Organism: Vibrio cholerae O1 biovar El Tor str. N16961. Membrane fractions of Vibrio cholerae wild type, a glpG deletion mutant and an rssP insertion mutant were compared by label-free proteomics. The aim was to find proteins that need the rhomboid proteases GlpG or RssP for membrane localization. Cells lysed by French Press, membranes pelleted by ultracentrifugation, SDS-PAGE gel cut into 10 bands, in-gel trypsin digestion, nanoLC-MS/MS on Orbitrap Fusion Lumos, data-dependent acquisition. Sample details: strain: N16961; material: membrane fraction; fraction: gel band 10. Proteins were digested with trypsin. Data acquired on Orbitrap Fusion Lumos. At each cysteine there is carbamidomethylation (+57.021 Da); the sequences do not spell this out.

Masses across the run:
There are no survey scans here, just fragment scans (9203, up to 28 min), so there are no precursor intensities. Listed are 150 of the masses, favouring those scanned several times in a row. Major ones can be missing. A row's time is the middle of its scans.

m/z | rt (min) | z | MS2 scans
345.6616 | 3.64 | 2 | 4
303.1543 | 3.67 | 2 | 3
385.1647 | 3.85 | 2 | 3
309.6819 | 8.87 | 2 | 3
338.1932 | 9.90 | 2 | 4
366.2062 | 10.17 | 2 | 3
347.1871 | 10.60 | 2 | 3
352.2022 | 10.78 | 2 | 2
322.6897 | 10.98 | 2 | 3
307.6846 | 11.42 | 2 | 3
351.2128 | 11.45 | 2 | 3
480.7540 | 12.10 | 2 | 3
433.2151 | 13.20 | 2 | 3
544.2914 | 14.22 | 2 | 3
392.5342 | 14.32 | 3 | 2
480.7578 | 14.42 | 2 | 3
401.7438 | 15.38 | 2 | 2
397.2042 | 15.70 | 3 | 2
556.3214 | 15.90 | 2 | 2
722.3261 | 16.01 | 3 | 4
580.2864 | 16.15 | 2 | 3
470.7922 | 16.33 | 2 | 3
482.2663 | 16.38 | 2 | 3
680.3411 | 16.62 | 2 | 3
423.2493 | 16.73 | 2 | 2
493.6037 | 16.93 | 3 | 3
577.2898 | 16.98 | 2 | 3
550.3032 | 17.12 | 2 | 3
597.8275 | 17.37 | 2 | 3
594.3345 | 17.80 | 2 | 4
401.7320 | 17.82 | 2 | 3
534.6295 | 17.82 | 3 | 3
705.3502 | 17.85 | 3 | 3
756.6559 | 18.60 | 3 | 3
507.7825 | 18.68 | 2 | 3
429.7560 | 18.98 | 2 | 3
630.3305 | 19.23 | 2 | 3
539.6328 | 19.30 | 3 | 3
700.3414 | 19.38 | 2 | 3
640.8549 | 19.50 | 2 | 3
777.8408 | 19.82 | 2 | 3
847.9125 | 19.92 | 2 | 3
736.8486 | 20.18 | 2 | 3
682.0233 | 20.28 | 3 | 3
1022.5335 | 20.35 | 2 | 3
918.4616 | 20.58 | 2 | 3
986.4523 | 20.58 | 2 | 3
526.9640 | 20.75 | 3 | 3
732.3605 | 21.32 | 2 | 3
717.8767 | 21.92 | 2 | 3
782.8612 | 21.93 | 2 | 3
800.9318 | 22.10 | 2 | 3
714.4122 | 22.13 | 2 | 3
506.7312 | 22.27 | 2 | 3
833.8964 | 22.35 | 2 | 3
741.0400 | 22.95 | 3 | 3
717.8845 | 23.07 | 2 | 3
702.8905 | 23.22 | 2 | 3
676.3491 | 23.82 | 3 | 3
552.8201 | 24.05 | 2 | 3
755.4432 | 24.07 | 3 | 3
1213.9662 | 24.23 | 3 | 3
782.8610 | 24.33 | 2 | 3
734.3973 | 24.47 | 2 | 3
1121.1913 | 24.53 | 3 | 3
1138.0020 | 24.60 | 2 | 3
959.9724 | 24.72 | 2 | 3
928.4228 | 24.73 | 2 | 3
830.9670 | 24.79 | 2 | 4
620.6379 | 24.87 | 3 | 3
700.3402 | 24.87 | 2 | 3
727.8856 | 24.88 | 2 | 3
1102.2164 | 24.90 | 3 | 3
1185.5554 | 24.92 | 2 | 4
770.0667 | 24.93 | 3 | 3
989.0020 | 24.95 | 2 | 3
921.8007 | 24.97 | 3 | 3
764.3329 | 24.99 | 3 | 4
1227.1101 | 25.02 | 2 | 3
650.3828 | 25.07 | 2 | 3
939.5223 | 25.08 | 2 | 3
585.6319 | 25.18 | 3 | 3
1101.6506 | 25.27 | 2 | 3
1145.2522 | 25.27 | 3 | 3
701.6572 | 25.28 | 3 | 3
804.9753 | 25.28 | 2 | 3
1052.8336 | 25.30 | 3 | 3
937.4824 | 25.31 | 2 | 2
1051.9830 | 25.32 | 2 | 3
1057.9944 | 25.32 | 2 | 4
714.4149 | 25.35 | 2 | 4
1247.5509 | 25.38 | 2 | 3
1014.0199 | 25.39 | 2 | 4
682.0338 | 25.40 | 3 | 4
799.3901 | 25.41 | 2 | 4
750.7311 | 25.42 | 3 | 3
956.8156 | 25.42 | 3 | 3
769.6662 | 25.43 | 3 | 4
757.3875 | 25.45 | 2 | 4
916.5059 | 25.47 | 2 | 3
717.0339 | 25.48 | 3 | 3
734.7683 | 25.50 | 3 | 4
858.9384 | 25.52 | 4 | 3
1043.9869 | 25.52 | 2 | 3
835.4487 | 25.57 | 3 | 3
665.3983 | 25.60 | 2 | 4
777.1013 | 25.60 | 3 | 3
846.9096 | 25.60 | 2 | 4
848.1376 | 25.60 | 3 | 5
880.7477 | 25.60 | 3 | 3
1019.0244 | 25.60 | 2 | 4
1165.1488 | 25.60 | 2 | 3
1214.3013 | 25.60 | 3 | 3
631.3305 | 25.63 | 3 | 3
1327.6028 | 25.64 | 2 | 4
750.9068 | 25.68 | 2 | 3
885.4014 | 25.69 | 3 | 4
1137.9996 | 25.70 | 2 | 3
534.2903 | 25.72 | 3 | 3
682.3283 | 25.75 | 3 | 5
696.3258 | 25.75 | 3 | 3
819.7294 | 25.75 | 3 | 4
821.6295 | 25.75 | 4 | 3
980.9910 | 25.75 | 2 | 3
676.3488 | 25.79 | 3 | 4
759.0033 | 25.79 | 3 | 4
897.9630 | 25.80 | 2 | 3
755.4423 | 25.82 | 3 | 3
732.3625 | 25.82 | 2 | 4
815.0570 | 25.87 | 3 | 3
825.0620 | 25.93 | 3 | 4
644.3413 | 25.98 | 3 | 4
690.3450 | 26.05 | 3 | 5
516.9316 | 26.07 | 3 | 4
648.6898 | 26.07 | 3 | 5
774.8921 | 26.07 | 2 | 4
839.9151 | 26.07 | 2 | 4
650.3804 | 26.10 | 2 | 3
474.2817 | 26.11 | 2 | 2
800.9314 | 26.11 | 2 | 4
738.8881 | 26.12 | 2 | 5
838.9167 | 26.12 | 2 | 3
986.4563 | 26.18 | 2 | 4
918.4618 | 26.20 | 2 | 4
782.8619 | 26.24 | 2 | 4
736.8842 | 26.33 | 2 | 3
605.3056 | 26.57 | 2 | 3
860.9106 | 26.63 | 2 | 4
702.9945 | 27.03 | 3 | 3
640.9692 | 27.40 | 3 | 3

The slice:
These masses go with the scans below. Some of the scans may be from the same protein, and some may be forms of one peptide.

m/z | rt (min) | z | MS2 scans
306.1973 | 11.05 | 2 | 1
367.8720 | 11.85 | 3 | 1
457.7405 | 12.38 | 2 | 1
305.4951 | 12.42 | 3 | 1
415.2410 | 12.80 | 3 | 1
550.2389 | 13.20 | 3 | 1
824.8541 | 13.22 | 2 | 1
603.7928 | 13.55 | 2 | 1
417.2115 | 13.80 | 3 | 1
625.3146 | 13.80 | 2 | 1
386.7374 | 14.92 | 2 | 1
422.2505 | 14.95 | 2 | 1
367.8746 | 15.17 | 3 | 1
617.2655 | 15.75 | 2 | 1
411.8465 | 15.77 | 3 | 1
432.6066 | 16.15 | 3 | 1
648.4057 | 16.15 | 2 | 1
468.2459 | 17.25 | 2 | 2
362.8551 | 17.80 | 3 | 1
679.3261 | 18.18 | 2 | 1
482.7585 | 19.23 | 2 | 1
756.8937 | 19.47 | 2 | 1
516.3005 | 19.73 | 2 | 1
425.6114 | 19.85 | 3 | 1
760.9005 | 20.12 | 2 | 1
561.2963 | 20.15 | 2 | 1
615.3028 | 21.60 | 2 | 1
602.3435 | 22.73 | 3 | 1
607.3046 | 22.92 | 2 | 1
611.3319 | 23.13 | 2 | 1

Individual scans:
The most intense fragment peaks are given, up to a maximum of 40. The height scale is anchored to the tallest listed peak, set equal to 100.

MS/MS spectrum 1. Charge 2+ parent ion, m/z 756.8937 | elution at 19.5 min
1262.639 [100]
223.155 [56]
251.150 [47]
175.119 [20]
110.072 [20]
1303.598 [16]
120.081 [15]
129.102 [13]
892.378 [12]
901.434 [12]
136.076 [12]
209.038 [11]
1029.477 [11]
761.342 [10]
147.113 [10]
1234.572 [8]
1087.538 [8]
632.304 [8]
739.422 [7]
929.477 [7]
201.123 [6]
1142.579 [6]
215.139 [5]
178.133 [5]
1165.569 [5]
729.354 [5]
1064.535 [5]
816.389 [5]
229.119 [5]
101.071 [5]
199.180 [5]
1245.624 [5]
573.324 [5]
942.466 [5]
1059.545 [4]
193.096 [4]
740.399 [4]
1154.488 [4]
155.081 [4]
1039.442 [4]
Peak identities: 175.12: y1, 1064.54: y10, 1262.64: y12, 251.15: b2, 223.16: a2, 110.07: immonium H, 136.08: immonium Y
Possible sequences:
1. HLPTGGYEIIAGER (confidence 0.90)
Likely also present: RISNEESISAM[Oxidation]FN [z=2] - 729.35: b6, 816.39: b7, 1087.54: b10, 1234.57: b11

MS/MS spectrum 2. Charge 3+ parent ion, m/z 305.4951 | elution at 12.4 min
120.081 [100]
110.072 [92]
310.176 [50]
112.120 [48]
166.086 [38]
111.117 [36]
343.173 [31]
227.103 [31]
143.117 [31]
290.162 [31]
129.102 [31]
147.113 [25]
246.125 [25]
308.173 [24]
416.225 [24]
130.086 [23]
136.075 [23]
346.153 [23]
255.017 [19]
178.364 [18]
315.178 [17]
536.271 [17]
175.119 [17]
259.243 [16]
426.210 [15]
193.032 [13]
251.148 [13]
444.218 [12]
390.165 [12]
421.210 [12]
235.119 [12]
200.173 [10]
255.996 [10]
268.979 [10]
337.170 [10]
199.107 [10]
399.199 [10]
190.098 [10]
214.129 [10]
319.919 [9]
Peak identities: 147.11: y1, 310.18: y2, 536.27: y4, 337.17: y5++, 129.10: y1-H2O, 130.09: y1-NH3, 421.21: y3-H2O, 308.17: internal GIH, 390.17: internal PEY, 110.07: immonium H, 136.08: immonium Y
Possible sequences:
1. AGIHPEYK (confidence 0.98)

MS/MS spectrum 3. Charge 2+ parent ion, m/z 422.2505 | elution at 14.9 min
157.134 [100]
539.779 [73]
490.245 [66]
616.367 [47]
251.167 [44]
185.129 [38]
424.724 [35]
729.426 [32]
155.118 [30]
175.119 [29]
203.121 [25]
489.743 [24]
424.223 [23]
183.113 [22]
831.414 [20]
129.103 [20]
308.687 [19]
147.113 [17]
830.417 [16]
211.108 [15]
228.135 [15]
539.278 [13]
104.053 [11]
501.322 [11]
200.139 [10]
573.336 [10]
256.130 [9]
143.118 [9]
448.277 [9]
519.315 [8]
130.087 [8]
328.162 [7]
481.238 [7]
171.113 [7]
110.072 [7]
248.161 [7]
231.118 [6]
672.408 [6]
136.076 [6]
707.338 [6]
Peak identities: 147.11: y1, 248.16: y2, 448.28: y4, 519.32: y5, 616.37: y6, 308.69: y6++, 228.14: b2, 129.10: y1-H2O, 130.09: y1-NH3, 211.11: b2-NH3, 200.14: a2
Possible sequences:
1. LNPASLTK (confidence 0.99)

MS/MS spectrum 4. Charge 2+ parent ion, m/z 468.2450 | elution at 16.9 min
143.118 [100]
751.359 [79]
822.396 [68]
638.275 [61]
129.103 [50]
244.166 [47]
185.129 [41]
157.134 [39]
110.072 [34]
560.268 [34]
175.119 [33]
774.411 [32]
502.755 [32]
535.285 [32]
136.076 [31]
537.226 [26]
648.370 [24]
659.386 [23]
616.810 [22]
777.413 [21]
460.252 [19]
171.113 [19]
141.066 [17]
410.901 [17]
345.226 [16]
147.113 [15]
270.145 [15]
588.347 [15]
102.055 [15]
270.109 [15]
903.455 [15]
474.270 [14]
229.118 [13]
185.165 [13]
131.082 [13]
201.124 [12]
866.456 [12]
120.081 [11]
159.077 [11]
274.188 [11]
Peak identities: 175.12: y1, 537.23: y4, 638.28: y5, 751.36: y6, 822.40: y7, 185.13: b2, 157.13: a2
Possible sequences:
1. IALTCAMR (confidence 0.99)

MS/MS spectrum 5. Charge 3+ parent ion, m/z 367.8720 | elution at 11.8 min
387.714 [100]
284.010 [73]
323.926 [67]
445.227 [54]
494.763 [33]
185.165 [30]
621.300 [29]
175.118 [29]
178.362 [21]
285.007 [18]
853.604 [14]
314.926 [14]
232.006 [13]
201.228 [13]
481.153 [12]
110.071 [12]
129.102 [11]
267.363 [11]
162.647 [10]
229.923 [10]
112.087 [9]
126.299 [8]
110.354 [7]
Peak identities: 175.12: y1, 387.71: y7++, 445.23: y8++, 494.76: y9++, 185.17: a2, 112.09: immonium R-NH3
Possible sequences:
1. IVDTGGRVER (confidence 0.90)

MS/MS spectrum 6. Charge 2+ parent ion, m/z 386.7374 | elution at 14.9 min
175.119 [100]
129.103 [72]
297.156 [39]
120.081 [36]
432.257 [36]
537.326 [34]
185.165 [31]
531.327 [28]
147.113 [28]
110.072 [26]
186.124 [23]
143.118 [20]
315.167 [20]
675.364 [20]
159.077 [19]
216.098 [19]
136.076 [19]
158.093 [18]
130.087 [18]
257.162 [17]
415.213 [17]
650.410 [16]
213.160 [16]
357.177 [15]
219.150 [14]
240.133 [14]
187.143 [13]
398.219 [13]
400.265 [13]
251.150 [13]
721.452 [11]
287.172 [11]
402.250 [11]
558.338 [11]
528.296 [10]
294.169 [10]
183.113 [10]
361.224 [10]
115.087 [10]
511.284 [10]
Peak identities: 175.12: y1, 361.22: y3, 432.26: y4, 531.33: y5, 158.09: y1-NH3, 257.16: y2-NH3
Possible sequences:
1. AGLVASVR (confidence 0.95)

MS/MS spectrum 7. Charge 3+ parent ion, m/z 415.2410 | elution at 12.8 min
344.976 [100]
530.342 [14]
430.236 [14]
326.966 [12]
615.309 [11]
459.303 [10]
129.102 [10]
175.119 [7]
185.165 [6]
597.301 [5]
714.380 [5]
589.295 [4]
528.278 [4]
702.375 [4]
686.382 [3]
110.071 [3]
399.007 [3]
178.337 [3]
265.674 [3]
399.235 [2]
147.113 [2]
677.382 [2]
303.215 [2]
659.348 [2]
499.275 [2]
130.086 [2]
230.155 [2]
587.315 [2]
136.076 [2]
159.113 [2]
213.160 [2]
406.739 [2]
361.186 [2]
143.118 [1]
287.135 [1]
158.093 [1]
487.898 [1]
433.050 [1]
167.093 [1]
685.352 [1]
Peak identities: 175.12: y1, 303.22: y2, 459.30: y4, 230.16: y4++, 530.34: y5, 265.67: y5++, 399.24: b3, 528.28: b4, 615.31: b5, 714.38: b6, 158.09: y1-NH3, 597.30: b5-H2O, 587.32: a5, 686.38: a6
Possible sequences:
1. RLEESVAGVKR (confidence 0.99)

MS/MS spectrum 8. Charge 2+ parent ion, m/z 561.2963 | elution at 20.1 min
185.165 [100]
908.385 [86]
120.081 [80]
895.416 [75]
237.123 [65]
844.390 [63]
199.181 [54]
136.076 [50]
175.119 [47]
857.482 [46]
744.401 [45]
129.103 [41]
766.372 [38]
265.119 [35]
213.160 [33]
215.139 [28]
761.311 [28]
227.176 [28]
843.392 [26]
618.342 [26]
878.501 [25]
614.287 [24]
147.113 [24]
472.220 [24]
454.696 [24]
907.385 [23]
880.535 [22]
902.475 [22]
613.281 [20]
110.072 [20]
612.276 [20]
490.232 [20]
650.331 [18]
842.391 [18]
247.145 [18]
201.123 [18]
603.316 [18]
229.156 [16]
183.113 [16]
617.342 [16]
Peak identities: 175.12: y1, 490.23: y4, 603.32: y5, 766.37: y6, 895.42: y7, 227.18: b2, 472.22: y4-H2O, 199.18: a2, 136.08: immonium Y
Possible sequences:
1. LLEYIDAER (confidence 0.99)

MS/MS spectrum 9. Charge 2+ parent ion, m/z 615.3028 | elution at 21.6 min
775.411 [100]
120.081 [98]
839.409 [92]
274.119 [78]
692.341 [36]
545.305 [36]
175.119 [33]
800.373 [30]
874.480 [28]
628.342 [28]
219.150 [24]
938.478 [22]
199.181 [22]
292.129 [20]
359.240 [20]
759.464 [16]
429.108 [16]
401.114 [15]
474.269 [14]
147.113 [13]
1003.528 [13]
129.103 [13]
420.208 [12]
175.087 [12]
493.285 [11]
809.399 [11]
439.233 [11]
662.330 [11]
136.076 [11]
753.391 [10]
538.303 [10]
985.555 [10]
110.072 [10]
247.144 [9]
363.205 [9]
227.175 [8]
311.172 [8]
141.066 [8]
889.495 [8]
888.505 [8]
Peak identities: 175.12: y1, 359.24: y3, 474.27: y4, 545.31: y5, 692.34: y6, 839.41: y7, 420.21: y7++, 938.48: y8, 292.13: b3, 628.34: y6-CH4SO, 775.41: y7-CH4SO, 874.48: y8-CH4SO, 274.12: b3-H2O, 219.15: internal FV-CO, 247.14: internal FV, 120.08: immonium F
Possible sequences:
1. GSFVFM[Oxidation]ADLAR (confidence 0.99)

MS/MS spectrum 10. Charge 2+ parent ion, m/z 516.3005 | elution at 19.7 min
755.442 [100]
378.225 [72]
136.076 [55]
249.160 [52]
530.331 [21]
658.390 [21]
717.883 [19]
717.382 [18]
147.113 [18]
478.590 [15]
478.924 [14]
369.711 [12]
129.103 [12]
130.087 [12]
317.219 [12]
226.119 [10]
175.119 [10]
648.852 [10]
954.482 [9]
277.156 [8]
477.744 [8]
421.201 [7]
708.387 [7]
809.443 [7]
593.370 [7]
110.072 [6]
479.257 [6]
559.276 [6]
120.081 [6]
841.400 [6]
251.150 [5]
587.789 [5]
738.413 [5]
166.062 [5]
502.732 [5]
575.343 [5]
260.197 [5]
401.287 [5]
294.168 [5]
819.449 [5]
Peak identities: 175.12: y1, 401.29: y3, 530.33: y4, 658.39: y5, 755.44: y6, 378.23: y6++, 277.16: b2, 738.41: y6-NH3, 369.71: y6-NH3++, 249.16: a2, 226.12: internal PQ, 136.08: immonium Y
Possible sequences:
1. YLPQEIIR (confidence 0.90)
Likely also present: IHRPAYTDYIGIK [z=3] - 147.11: y1, 251.15: b2, 260.20: y2, 317.22: y3, 575.34: b5, 593.37: y5, 809.44: y7, 954.48: b8

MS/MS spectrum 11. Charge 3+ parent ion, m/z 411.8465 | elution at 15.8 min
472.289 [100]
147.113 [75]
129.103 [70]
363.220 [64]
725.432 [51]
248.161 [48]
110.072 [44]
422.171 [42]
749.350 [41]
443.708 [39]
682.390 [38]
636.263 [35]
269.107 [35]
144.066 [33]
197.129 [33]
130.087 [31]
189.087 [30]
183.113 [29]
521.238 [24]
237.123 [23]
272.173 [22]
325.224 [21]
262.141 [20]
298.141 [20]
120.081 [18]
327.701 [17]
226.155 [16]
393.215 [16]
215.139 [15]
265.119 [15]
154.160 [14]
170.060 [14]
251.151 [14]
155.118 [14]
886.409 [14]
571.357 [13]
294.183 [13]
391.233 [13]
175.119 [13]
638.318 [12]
Peak identities: 147.11: y1, 262.14: y2, 422.17: y3, 521.24: y4, 636.26: y5, 749.35: y6, 886.41: y7, 443.71: y7++, 129.10: y1-H2O, 130.09: y1-NH3, 189.09: a2, 110.07: immonium H
Possible sequences:
1. DTMHLDVCDK (confidence 0.99)

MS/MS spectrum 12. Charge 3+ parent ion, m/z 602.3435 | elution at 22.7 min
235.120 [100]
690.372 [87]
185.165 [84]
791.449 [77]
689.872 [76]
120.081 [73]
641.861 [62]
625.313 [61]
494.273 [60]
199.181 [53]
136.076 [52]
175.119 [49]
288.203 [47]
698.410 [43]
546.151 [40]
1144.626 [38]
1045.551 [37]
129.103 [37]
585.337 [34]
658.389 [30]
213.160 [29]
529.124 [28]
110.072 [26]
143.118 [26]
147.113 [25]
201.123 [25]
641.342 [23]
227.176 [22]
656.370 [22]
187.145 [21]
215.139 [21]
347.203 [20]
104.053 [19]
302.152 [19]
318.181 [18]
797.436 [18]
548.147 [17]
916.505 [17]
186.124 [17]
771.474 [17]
Peak identities: 175.12: y1, 916.51: y8, 1045.55: y9, 1144.63: y10, 641.34: y11++, 689.87: y12++, 213.16: b2, 185.17: a2, 110.07: immonium H, 690.37: y12++ 13C
Possible sequences:
1. IVTLPHVEDLEIAISR (confidence 0.90)

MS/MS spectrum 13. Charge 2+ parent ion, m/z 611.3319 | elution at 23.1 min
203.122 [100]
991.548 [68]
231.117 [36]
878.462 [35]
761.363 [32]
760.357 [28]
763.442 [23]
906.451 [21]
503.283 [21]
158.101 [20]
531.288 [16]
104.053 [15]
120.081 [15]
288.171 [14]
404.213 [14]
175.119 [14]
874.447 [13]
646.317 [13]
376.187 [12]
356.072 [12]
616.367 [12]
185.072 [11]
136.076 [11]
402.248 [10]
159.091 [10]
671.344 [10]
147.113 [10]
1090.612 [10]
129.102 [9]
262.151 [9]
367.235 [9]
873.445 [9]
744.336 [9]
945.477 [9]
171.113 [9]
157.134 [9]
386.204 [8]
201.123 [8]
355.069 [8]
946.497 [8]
Peak identities: 147.11: y1, 404.21: y3, 503.28: y4, 616.37: y5, 763.44: y6, 878.46: y7, 991.55: y8, 1090.61: y9, 231.12: b2, 946.50: b8, 129.10: y1-H2O, 386.20: y3-H2O, 203.12: a2, 376.19: internal LDF, 104.05: immonium M, 120.08: immonium F
Possible sequences:
1. MVLDFLVQEK (confidence 0.99)
Likely also present: VAIQEEITALNDELNR [z=3] - 171.11: b2, 175.12: y1, 402.25: y3, 531.29: y4, 646.32: y5, 760.36: y6, 873.45: y7

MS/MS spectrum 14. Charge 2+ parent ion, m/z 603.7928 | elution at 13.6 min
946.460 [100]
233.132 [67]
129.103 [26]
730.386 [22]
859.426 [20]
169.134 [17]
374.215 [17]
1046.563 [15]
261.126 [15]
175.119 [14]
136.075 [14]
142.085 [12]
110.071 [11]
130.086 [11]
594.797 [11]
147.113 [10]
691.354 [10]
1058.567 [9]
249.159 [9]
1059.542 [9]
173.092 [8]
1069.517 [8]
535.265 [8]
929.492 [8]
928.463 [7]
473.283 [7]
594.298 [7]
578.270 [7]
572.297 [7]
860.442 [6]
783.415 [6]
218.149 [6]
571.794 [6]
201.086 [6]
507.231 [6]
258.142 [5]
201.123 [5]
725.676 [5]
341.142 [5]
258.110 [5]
Peak identities: 175.12: y1, 374.22: y3, 473.28: y4, 730.39: y6, 859.43: y7, 946.46: y8, 1059.54: y9, 261.13: b2, 233.13: a2, 571.79: p-CH4SO++, 201.12: internal IS, 258.11: internal EQ, 572.30: p-CH4SO++ 13C
Possible sequences:
1. M[Oxidation]ISEQEVAQR (confidence 0.99)

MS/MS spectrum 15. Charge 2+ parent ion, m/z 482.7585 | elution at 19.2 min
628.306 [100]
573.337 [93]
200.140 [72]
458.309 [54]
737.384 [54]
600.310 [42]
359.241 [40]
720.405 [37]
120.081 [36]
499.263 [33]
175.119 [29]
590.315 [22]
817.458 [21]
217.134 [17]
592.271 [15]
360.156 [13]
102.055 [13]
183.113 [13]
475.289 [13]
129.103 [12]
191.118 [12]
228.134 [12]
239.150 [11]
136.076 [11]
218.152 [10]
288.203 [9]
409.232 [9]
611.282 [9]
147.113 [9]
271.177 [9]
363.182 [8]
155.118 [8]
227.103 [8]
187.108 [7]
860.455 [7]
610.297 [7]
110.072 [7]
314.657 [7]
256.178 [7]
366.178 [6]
Peak identities: 147.11: y1, 218.15: y2, 475.29: y5, 590.32: y6, 737.38: y7, 228.13: b2, 129.10: y1-H2O, 200.14: a2, 120.08: immonium F
Possible sequences:
1. NLFDSAVAK (confidence 0.99)
Likely also present: VRENEPFDVALR [z=3] - 175.12: y1, 256.18: b2, 288.20: y2, 359.24: y3, 458.31: y4, 499.26: b4, 573.34: y5, 628.31: b5, 720.41: y6, 817.46: y7

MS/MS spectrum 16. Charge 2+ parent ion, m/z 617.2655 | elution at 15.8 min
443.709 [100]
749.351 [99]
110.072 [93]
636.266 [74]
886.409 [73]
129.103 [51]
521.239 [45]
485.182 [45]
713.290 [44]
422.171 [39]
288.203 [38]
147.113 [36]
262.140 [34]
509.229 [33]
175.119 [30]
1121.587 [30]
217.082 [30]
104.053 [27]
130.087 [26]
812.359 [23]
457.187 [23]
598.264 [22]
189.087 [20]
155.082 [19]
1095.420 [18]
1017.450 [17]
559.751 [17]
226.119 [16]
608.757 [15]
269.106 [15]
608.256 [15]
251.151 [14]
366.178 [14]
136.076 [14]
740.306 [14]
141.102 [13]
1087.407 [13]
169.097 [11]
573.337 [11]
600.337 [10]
The same neutral mass as scan 11, in a different charge state and at about the same time. Shared peaks include scan 11's y1, y2, y3, y4, y5, y6, y7 and y7++.
Peak identities: 147.11: y1, 262.14: y2, 422.17: y3, 521.24: y4, 636.27: y5, 749.35: y6, 886.41: y7, 443.71: y7++, 1017.45: y8, 509.23: y8++, 559.75: y9++, 217.08: b2, 485.18: b4, 598.26: b5, 713.29: b6, 812.36: b7, 129.10: y1-H2O, 130.09: y1-NH3, 366.18: y6-H2O++, 189.09: a2, 457.19: a4, 608.26: p-H2O++, 608.76: p-NH3++, 251.15: internal HL, 269.11: internal MH, 104.05: immonium M, 110.07: immonium H
Possible sequences:
1. DTMHLDVCDK (confidence 0.99)

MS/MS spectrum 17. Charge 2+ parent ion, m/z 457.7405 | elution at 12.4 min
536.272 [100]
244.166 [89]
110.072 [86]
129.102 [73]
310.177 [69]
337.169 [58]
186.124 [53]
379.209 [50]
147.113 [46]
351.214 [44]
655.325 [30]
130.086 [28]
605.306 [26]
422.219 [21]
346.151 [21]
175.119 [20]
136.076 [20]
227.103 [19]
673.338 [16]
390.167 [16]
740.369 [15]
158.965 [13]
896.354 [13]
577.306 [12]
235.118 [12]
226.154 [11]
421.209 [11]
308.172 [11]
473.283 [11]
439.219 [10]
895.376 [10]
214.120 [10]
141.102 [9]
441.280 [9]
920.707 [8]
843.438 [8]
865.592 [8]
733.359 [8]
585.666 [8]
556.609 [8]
Same neutral mass as scan 2, in a different charge state and at about the same time. Shared peaks include that scan's y1, y2, y4 and y5++.
Peak identities: 147.11: y1, 310.18: y2, 439.22: y3, 536.27: y4, 673.34: y5, 337.17: y5++, 843.44: y7, 422.22: y7++, 379.21: b4, 605.31: b6, 129.10: y1-H2O, 130.09: y1-NH3, 421.21: y3-H2O, 655.33: y5-H2O, 351.21: a4, 577.31: a6, 227.10: internal PE, 235.12: internal HP, 308.17: internal GIH, 390.17: internal PEY, 110.07: immonium H, 136.08: immonium Y
Possible sequences:
1. AGIHPEYK (confidence 0.99)

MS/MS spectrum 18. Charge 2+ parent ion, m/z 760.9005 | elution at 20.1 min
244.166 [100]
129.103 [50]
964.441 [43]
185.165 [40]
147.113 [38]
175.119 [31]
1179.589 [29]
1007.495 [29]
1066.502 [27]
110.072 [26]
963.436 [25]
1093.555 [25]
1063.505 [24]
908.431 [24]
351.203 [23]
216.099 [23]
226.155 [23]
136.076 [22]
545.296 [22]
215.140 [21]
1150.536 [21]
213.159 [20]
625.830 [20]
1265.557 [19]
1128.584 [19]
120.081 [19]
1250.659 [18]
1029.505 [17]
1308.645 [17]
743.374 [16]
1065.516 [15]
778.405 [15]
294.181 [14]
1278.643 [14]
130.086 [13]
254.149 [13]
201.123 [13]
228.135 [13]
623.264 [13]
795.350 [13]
Peak identities: 147.11: y1, 294.18: y2, 778.41: y7, 1093.56: y10, 1308.65: y12, 213.16: b2, 129.10: y1-H2O, 130.09: y1-NH3, 185.17: a2, 228.14: internal GGI, 120.08: immonium F
Possible sequences:
1. LVSQESVEQGGIFK (confidence 0.90)
Likely also present: ASLPDCHITALVPK [z=2] - 244.17: y2, 1066.50: b10, 1179.59: b11, 1250.66: y11, 1278.64: b12

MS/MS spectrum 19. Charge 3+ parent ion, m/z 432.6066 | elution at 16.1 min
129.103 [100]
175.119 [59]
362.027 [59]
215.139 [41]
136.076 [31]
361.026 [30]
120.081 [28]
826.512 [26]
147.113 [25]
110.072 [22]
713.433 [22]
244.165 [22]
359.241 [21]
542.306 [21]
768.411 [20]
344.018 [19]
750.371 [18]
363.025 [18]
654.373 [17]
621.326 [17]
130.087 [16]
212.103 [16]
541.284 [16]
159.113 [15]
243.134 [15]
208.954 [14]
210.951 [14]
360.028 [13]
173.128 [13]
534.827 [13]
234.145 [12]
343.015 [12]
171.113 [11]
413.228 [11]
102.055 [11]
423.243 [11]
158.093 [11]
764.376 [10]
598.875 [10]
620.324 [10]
Peak identities: 147.11: y1, 244.17: y2, 713.43: y6, 826.51: y7, 534.83: y9++, 598.88: y10++, 129.10: y1-H2O, 130.09: y1-NH3, 102.06: immonium E
Possible sequences:
1. VKEILALREPK (confidence 0.99)

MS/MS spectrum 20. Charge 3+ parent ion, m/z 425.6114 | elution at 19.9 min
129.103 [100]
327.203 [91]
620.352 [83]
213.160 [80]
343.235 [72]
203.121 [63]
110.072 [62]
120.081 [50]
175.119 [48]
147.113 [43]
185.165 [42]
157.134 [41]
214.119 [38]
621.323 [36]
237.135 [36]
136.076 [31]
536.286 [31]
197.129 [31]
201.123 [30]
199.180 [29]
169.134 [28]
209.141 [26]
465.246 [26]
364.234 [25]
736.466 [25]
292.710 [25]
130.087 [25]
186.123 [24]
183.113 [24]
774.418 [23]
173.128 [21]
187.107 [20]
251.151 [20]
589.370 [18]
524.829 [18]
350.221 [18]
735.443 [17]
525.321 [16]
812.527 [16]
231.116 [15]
Peak identities: 147.11: y1, 343.24: y3, 292.71: y5++, 350.22: y6++, 812.53: y7, 524.83: y9++, 364.23: b3, 129.10: y1-H2O, 130.09: y1-NH3, 199.18: a2, 465.25: internal HVLD, 110.07: immonium H
Possible sequences:
1. LLHVLDLKPVK (confidence 0.99)

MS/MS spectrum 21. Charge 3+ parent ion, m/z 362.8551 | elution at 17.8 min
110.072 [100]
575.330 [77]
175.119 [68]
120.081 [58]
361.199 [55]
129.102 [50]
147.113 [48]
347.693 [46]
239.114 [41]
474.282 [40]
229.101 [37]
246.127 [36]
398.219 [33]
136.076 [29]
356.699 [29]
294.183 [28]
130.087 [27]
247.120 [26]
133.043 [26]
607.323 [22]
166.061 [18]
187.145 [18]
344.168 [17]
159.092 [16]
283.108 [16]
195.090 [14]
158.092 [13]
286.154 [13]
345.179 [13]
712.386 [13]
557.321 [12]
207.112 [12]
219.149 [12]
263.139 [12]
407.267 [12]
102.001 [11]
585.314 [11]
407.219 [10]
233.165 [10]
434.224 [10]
Peak identities: 175.12: y1, 361.20: y2, 474.28: y3, 575.33: y4, 712.39: y5, 356.70: y5++, 407.22: y6++, 158.09: y1-NH3, 344.17: y2-NH3, 557.32: y4-H2O, 347.69: y5-H2O++, 398.22: y6-H2O++, 133.04: a1, 246.13: a2, 239.11: internal TH, 110.07: immonium H, 159.09: immonium W
Possible sequences:
1. CLTHTLWR (confidence 0.99)

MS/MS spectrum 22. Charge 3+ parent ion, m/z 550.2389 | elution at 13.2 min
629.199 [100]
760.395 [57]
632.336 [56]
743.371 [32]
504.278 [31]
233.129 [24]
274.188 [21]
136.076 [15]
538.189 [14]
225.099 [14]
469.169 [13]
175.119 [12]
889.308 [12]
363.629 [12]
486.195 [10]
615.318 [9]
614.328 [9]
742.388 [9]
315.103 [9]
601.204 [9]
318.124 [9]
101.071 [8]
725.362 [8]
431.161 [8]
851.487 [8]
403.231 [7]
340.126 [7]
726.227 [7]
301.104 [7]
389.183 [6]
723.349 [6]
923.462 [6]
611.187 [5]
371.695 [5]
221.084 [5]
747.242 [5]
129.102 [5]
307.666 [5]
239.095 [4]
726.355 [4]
Peak identities: 175.12: y1, 274.19: y2, 403.23: y3, 504.28: y4, 632.34: y5, 760.40: y6, 923.46: y7, 225.10: b2, 340.13: b3, 469.17: b4, 629.20: b5, 315.10: b5++, 363.63: b6++, 889.31: b7, 614.33: y5-H2O, 307.67: y5-H2O++, 742.39: y6-H2O, 743.37: y6-NH3, 371.70: y6-H2O++, 611.19: b5-H2O, 601.20: a5, 389.18: internal PYQ, 101.07: immonium Q, 136.08: immonium Y
Possible sequences:
1. SHDECPYQQTEVR (confidence 0.99)

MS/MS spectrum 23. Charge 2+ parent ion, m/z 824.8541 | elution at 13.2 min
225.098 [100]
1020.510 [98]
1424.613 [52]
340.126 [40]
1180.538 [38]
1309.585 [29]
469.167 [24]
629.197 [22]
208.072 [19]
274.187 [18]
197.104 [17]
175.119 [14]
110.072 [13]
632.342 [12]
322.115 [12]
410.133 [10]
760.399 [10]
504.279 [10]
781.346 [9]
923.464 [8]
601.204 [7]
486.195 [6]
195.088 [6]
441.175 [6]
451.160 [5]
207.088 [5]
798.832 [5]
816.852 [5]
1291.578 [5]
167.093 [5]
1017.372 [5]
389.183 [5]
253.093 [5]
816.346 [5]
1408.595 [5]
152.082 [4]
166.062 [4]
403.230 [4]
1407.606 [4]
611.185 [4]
The same neutral mass as scan 22, at another charge and at about the same time. Shared peaks include scan 22's b5, y1, y2, y3, y4, y5, y6 and y7.
Peak identities: 175.12: y1, 274.19: y2, 403.23: y3, 504.28: y4, 632.34: y5, 760.40: y6, 923.46: y7, 1020.51: y8, 1180.54: y9, 1309.59: y10, 1424.61: y11, 781.35: y12++, 225.10: b2, 340.13: b3, 469.17: b4, 629.20: b5, 1017.37: b8, 1291.58: y10-H2O, 207.09: b2-H2O, 322.12: b3-H2O, 451.16: b4-H2O, 611.19: b5-H2O, 197.10: a2, 441.18: a4, 601.20: a5, 816.35: p-NH3++, 253.09: internal HD, 389.18: internal PYQ, 110.07: immonium H, 816.85: p-NH3++ 13C
Possible sequences:
1. SHDECPYQQTEVR (confidence 0.99)

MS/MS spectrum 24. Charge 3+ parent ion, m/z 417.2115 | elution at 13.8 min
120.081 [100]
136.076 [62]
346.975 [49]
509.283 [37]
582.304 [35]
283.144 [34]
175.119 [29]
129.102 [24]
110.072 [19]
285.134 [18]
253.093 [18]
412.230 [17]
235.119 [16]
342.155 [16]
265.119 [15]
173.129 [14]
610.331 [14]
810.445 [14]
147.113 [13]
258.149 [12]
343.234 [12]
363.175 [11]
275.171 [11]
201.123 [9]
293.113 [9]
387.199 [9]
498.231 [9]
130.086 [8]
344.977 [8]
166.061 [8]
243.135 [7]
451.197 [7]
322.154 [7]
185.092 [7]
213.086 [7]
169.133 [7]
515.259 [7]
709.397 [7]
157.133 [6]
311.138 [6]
Peak identities: 147.11: y1, 275.17: y2, 412.23: y3, 509.28: y4, 610.33: y5, 709.40: y6, 810.45: y7, 311.14: b2, 129.10: y1-H2O, 130.09: y1-NH3, 283.14: a2, 173.13: internal TV-CO, 201.12: internal TV, 235.12: internal PH, 265.12: internal YE-CO, 293.11: internal YE, 363.18: internal PHQ, 110.07: immonium H, 120.08: immonium F, 136.08: immonium Y
Possible sequences:
1. FYETVTPHQK (confidence 0.99)

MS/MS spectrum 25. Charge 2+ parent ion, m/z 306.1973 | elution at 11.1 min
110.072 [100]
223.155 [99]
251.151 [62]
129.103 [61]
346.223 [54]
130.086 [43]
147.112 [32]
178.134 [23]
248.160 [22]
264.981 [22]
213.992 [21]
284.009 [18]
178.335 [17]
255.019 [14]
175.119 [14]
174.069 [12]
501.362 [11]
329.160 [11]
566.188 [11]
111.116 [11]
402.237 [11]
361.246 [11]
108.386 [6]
Peak identities: no ion series assigned
Possible sequences: unassigned

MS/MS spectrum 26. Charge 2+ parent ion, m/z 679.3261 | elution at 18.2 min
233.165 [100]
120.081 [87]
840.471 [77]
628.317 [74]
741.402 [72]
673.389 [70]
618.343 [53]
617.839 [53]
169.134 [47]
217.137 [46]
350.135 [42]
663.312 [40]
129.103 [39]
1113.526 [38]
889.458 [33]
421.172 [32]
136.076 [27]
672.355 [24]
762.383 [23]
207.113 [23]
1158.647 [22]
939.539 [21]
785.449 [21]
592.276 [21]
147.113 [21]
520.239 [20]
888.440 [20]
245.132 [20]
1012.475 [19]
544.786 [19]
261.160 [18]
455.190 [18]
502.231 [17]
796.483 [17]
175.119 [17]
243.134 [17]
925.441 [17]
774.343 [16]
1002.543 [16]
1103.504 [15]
Peak identities: 147.11: y1, 592.28: y5, 663.31: y6, 762.38: y7, 925.44: y8, 1012.48: y9, 1113.53: y10, 245.13: b2, 129.10: y1-H2O, 217.14: a2, 136.08: immonium Y
Possible sequences:
1. LMTSYVAGQEMK (confidence 0.99)

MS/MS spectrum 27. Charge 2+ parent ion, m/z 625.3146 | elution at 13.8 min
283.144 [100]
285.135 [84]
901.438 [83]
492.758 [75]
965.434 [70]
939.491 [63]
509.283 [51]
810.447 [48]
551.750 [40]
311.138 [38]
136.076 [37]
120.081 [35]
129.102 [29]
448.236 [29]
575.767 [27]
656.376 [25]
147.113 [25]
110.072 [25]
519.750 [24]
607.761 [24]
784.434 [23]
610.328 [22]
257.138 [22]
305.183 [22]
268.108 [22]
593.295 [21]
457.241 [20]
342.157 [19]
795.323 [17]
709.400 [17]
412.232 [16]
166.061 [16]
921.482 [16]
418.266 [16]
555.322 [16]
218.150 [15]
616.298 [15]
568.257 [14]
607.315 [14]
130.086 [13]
Same neutral mass as scan 24, at another charge and at about the same time. Shared peaks include scan 24's b2, y1, y3, y4, y5, y6 and y7.
Peak identities: 147.11: y1, 412.23: y3, 509.28: y4, 610.33: y5, 709.40: y6, 810.45: y7, 939.49: y8, 311.14: b2, 129.10: y1-H2O, 130.09: y1-NH3, 921.48: y8-H2O, 283.14: a2, 110.07: immonium H, 120.08: immonium F, 136.08: immonium Y
Possible sequences:
1. FYETVTPHQK (confidence 0.99)

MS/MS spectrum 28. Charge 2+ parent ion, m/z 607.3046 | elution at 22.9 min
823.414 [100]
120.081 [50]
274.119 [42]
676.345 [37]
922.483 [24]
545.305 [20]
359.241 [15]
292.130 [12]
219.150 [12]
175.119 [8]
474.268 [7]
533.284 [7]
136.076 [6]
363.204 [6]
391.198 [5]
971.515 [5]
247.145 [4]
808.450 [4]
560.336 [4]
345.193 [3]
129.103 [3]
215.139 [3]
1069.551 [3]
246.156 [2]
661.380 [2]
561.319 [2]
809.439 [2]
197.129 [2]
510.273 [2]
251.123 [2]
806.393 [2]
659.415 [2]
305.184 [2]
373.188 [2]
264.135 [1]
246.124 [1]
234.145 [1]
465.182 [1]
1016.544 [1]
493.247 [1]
Against scan 9, this peptide measures about 16.00 Da lighter. Shared peaks include that scan's b3, y1, y3, y4 and y5. Moved by the same mass: scan 9's y6 to 676.35, y7 to 823.41, y8 to 922.48.
Peak identities: 175.12: y1, 246.16: y2, 359.24: y3, 474.27: y4, 545.31: y5, 676.35: y6, 823.41: y7, 922.48: y8, 1069.55: y9, 292.13: b3, 391.20: b4, 806.39: y7-NH3, 274.12: b3-H2O, 373.19: b4-H2O, 264.14: a3, 363.20: a4, 219.15: internal FV-CO, 247.15: internal FV, 465.18: internal FMAD, 120.08: immonium F
Possible sequences:
1. GSFVFMADLAR (confidence 0.99)

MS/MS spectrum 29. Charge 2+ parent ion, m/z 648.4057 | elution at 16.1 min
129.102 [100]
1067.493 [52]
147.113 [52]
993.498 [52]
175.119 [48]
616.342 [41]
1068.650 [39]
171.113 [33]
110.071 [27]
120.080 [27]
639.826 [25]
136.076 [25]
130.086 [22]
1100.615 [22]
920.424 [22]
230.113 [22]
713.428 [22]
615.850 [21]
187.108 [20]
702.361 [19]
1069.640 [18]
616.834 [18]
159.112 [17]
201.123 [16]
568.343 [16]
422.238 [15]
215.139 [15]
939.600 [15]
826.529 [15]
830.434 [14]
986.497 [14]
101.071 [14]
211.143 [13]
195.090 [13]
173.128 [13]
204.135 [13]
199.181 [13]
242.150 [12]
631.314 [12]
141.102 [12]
The same neutral mass as scan 19, in a different charge state and at about the same time. Shared peaks include scan 19's y1, y6 and y7.
Peak identities: 147.11: y1, 713.43: y6, 826.53: y7, 939.60: y8, 1068.65: y9, 129.10: y1-H2O, 130.09: y1-NH3, 211.14: b2-NH3
Possible sequences:
1. VKEILALREPK (confidence 0.99)

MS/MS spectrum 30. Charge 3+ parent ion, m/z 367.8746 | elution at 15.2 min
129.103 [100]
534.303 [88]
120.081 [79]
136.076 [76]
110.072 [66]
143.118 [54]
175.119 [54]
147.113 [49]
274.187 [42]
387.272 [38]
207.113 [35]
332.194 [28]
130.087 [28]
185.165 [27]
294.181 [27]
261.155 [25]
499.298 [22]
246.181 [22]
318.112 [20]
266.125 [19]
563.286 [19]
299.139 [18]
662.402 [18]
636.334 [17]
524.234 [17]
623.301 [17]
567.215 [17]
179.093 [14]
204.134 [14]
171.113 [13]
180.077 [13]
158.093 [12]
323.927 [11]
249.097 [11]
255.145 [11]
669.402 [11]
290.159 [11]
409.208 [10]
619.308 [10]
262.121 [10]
Peak identities: 175.12: y1, 274.19: y2, 534.30: y4, 662.40: y5, 158.09: y1-NH3, 136.08: immonium Y
Possible sequences:
1. IYYKPYVR (confidence 0.99)

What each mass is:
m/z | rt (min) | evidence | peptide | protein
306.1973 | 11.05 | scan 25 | no label | -
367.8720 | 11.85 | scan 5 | IVDTGGRVER | rpmE
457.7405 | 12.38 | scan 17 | AGIHPEYK | rpmE
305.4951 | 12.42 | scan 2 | AGIHPEYK | rpmE
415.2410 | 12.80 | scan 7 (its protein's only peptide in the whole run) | RLEESVAGVKR | Large ribosomal RNA subunit accumulation protein YceD (Q9KQH2) (rests on one peptide)
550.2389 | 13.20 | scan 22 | SHDECPYQQTEVR | rmf
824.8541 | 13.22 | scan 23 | SHDECPYQQTEVR | rmf
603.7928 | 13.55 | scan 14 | M[Oxidation]ISEQEVAQR | Hypoxanthine phosphoribosyltransferase (Q9KUD7)
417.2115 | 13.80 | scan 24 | FYETVTPHQK | serine-type D-Ala-D-Ala carboxypeptidase (Q9KMQ0)
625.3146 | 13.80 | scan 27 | FYETVTPHQK | serine-type D-Ala-D-Ala carboxypeptidase (Q9KMQ0)
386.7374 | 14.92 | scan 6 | AGLVASVR | iscR
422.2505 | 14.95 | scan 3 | LNPASLTK | serine-type D-Ala-D-Ala carboxypeptidase (Q9KMQ0)
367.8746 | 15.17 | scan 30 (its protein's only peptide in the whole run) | IYYKPYVR | Cytochrome c-type biogenesis protein CcmF (Q9KQE8) (rests on one peptide)
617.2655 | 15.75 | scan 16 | DTMHLDVCDK | rpmE
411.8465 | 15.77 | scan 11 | DTMHLDVCDK | rpmE
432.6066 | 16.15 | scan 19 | VKEILALREPK | Hypoxanthine phosphoribosyltransferase (Q9KUD7)
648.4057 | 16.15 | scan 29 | VKEILALREPK | Hypoxanthine phosphoribosyltransferase (Q9KUD7)
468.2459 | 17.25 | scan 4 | IALTCAMR | deoA
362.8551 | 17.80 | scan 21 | CLTHTLWR | iscR
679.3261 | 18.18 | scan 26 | LMTSYVAGQEMK | serine-type D-Ala-D-Ala carboxypeptidase (Q9KMQ0)
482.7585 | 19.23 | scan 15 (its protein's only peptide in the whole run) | NLFDSAVAK | Type IIA topoisomerase, B subunit (Q9KRU6) (rests on one peptide)
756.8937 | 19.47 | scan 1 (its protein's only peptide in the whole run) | HLPTGGYEIIAGER | parB (rests on one peptide)
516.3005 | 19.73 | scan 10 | YLPQEIIR | deoA
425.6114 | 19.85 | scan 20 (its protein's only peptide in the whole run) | LLHVLDLKPVK | Peptide ABC transporter, periplasmic peptide-binding protein (Q9KUA3) (rests on one peptide)
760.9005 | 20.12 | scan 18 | LVSQESVEQGGIFK | serine-type D-Ala-D-Ala carboxypeptidase (Q9KMQ0)
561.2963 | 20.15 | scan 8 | LLEYIDAER | srmB
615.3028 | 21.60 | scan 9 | GSFVFM[Oxidation]ADLAR | Hypoxanthine phosphoribosyltransferase (Q9KUD7)
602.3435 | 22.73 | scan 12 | IVTLPHVEDLEIAISR | Glutamate-pyruvate aminotransferase AlaA (Q9KQM1)
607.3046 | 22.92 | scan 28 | GSFVFMADLAR | Hypoxanthine phosphoribosyltransferase (Q9KUD7)
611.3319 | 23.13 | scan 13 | MVLDFLVQEK | Glutamate-pyruvate aminotransferase AlaA (Q9KQM1)

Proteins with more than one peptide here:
- Scans 2, 5, 11, 16 and 17: 3 peptides of Large ribosomal subunit protein bL31 (rpmE, Q9KNQ2). These scans cover residues 3-10, 31-40 and 51-60 of its 72 residues.
- Scans 3, 18, 24, 26 and 27: 4 peptides of serine-type D-Ala-D-Ala carboxypeptidase (VC_A0270, Q9KMQ0). These scans cover residues 60-79, 279-288 and 362-375 of its 389 residues.
- Scans 4 and 10: 2 peptides of Thymidine phosphorylase (deoA, Q9KPL8). These scans cover residues 8-15 and 63-70 of its 448 residues.
- Scans 6 and 21: 2 peptides of HTH-type transcriptional regulator IscR (iscR, Q9KTY3). These scans cover residues 52-59 and 104-111 of its 173 residues.
- Scans 9, 14, 19, 28 and 29: 3 peptides of Hypoxanthine phosphoribosyltransferase (VC_0585, Q9KUD7). These scans cover residues 8-17, 43-53 and 110-120 of its 177 residues.
- Scans 12 and 13: 2 peptides of Glutamate-pyruvate aminotransferase AlaA (VC_1977, Q9KQM1). These scans cover residues 351-360 and 379-394 of its 404 residues.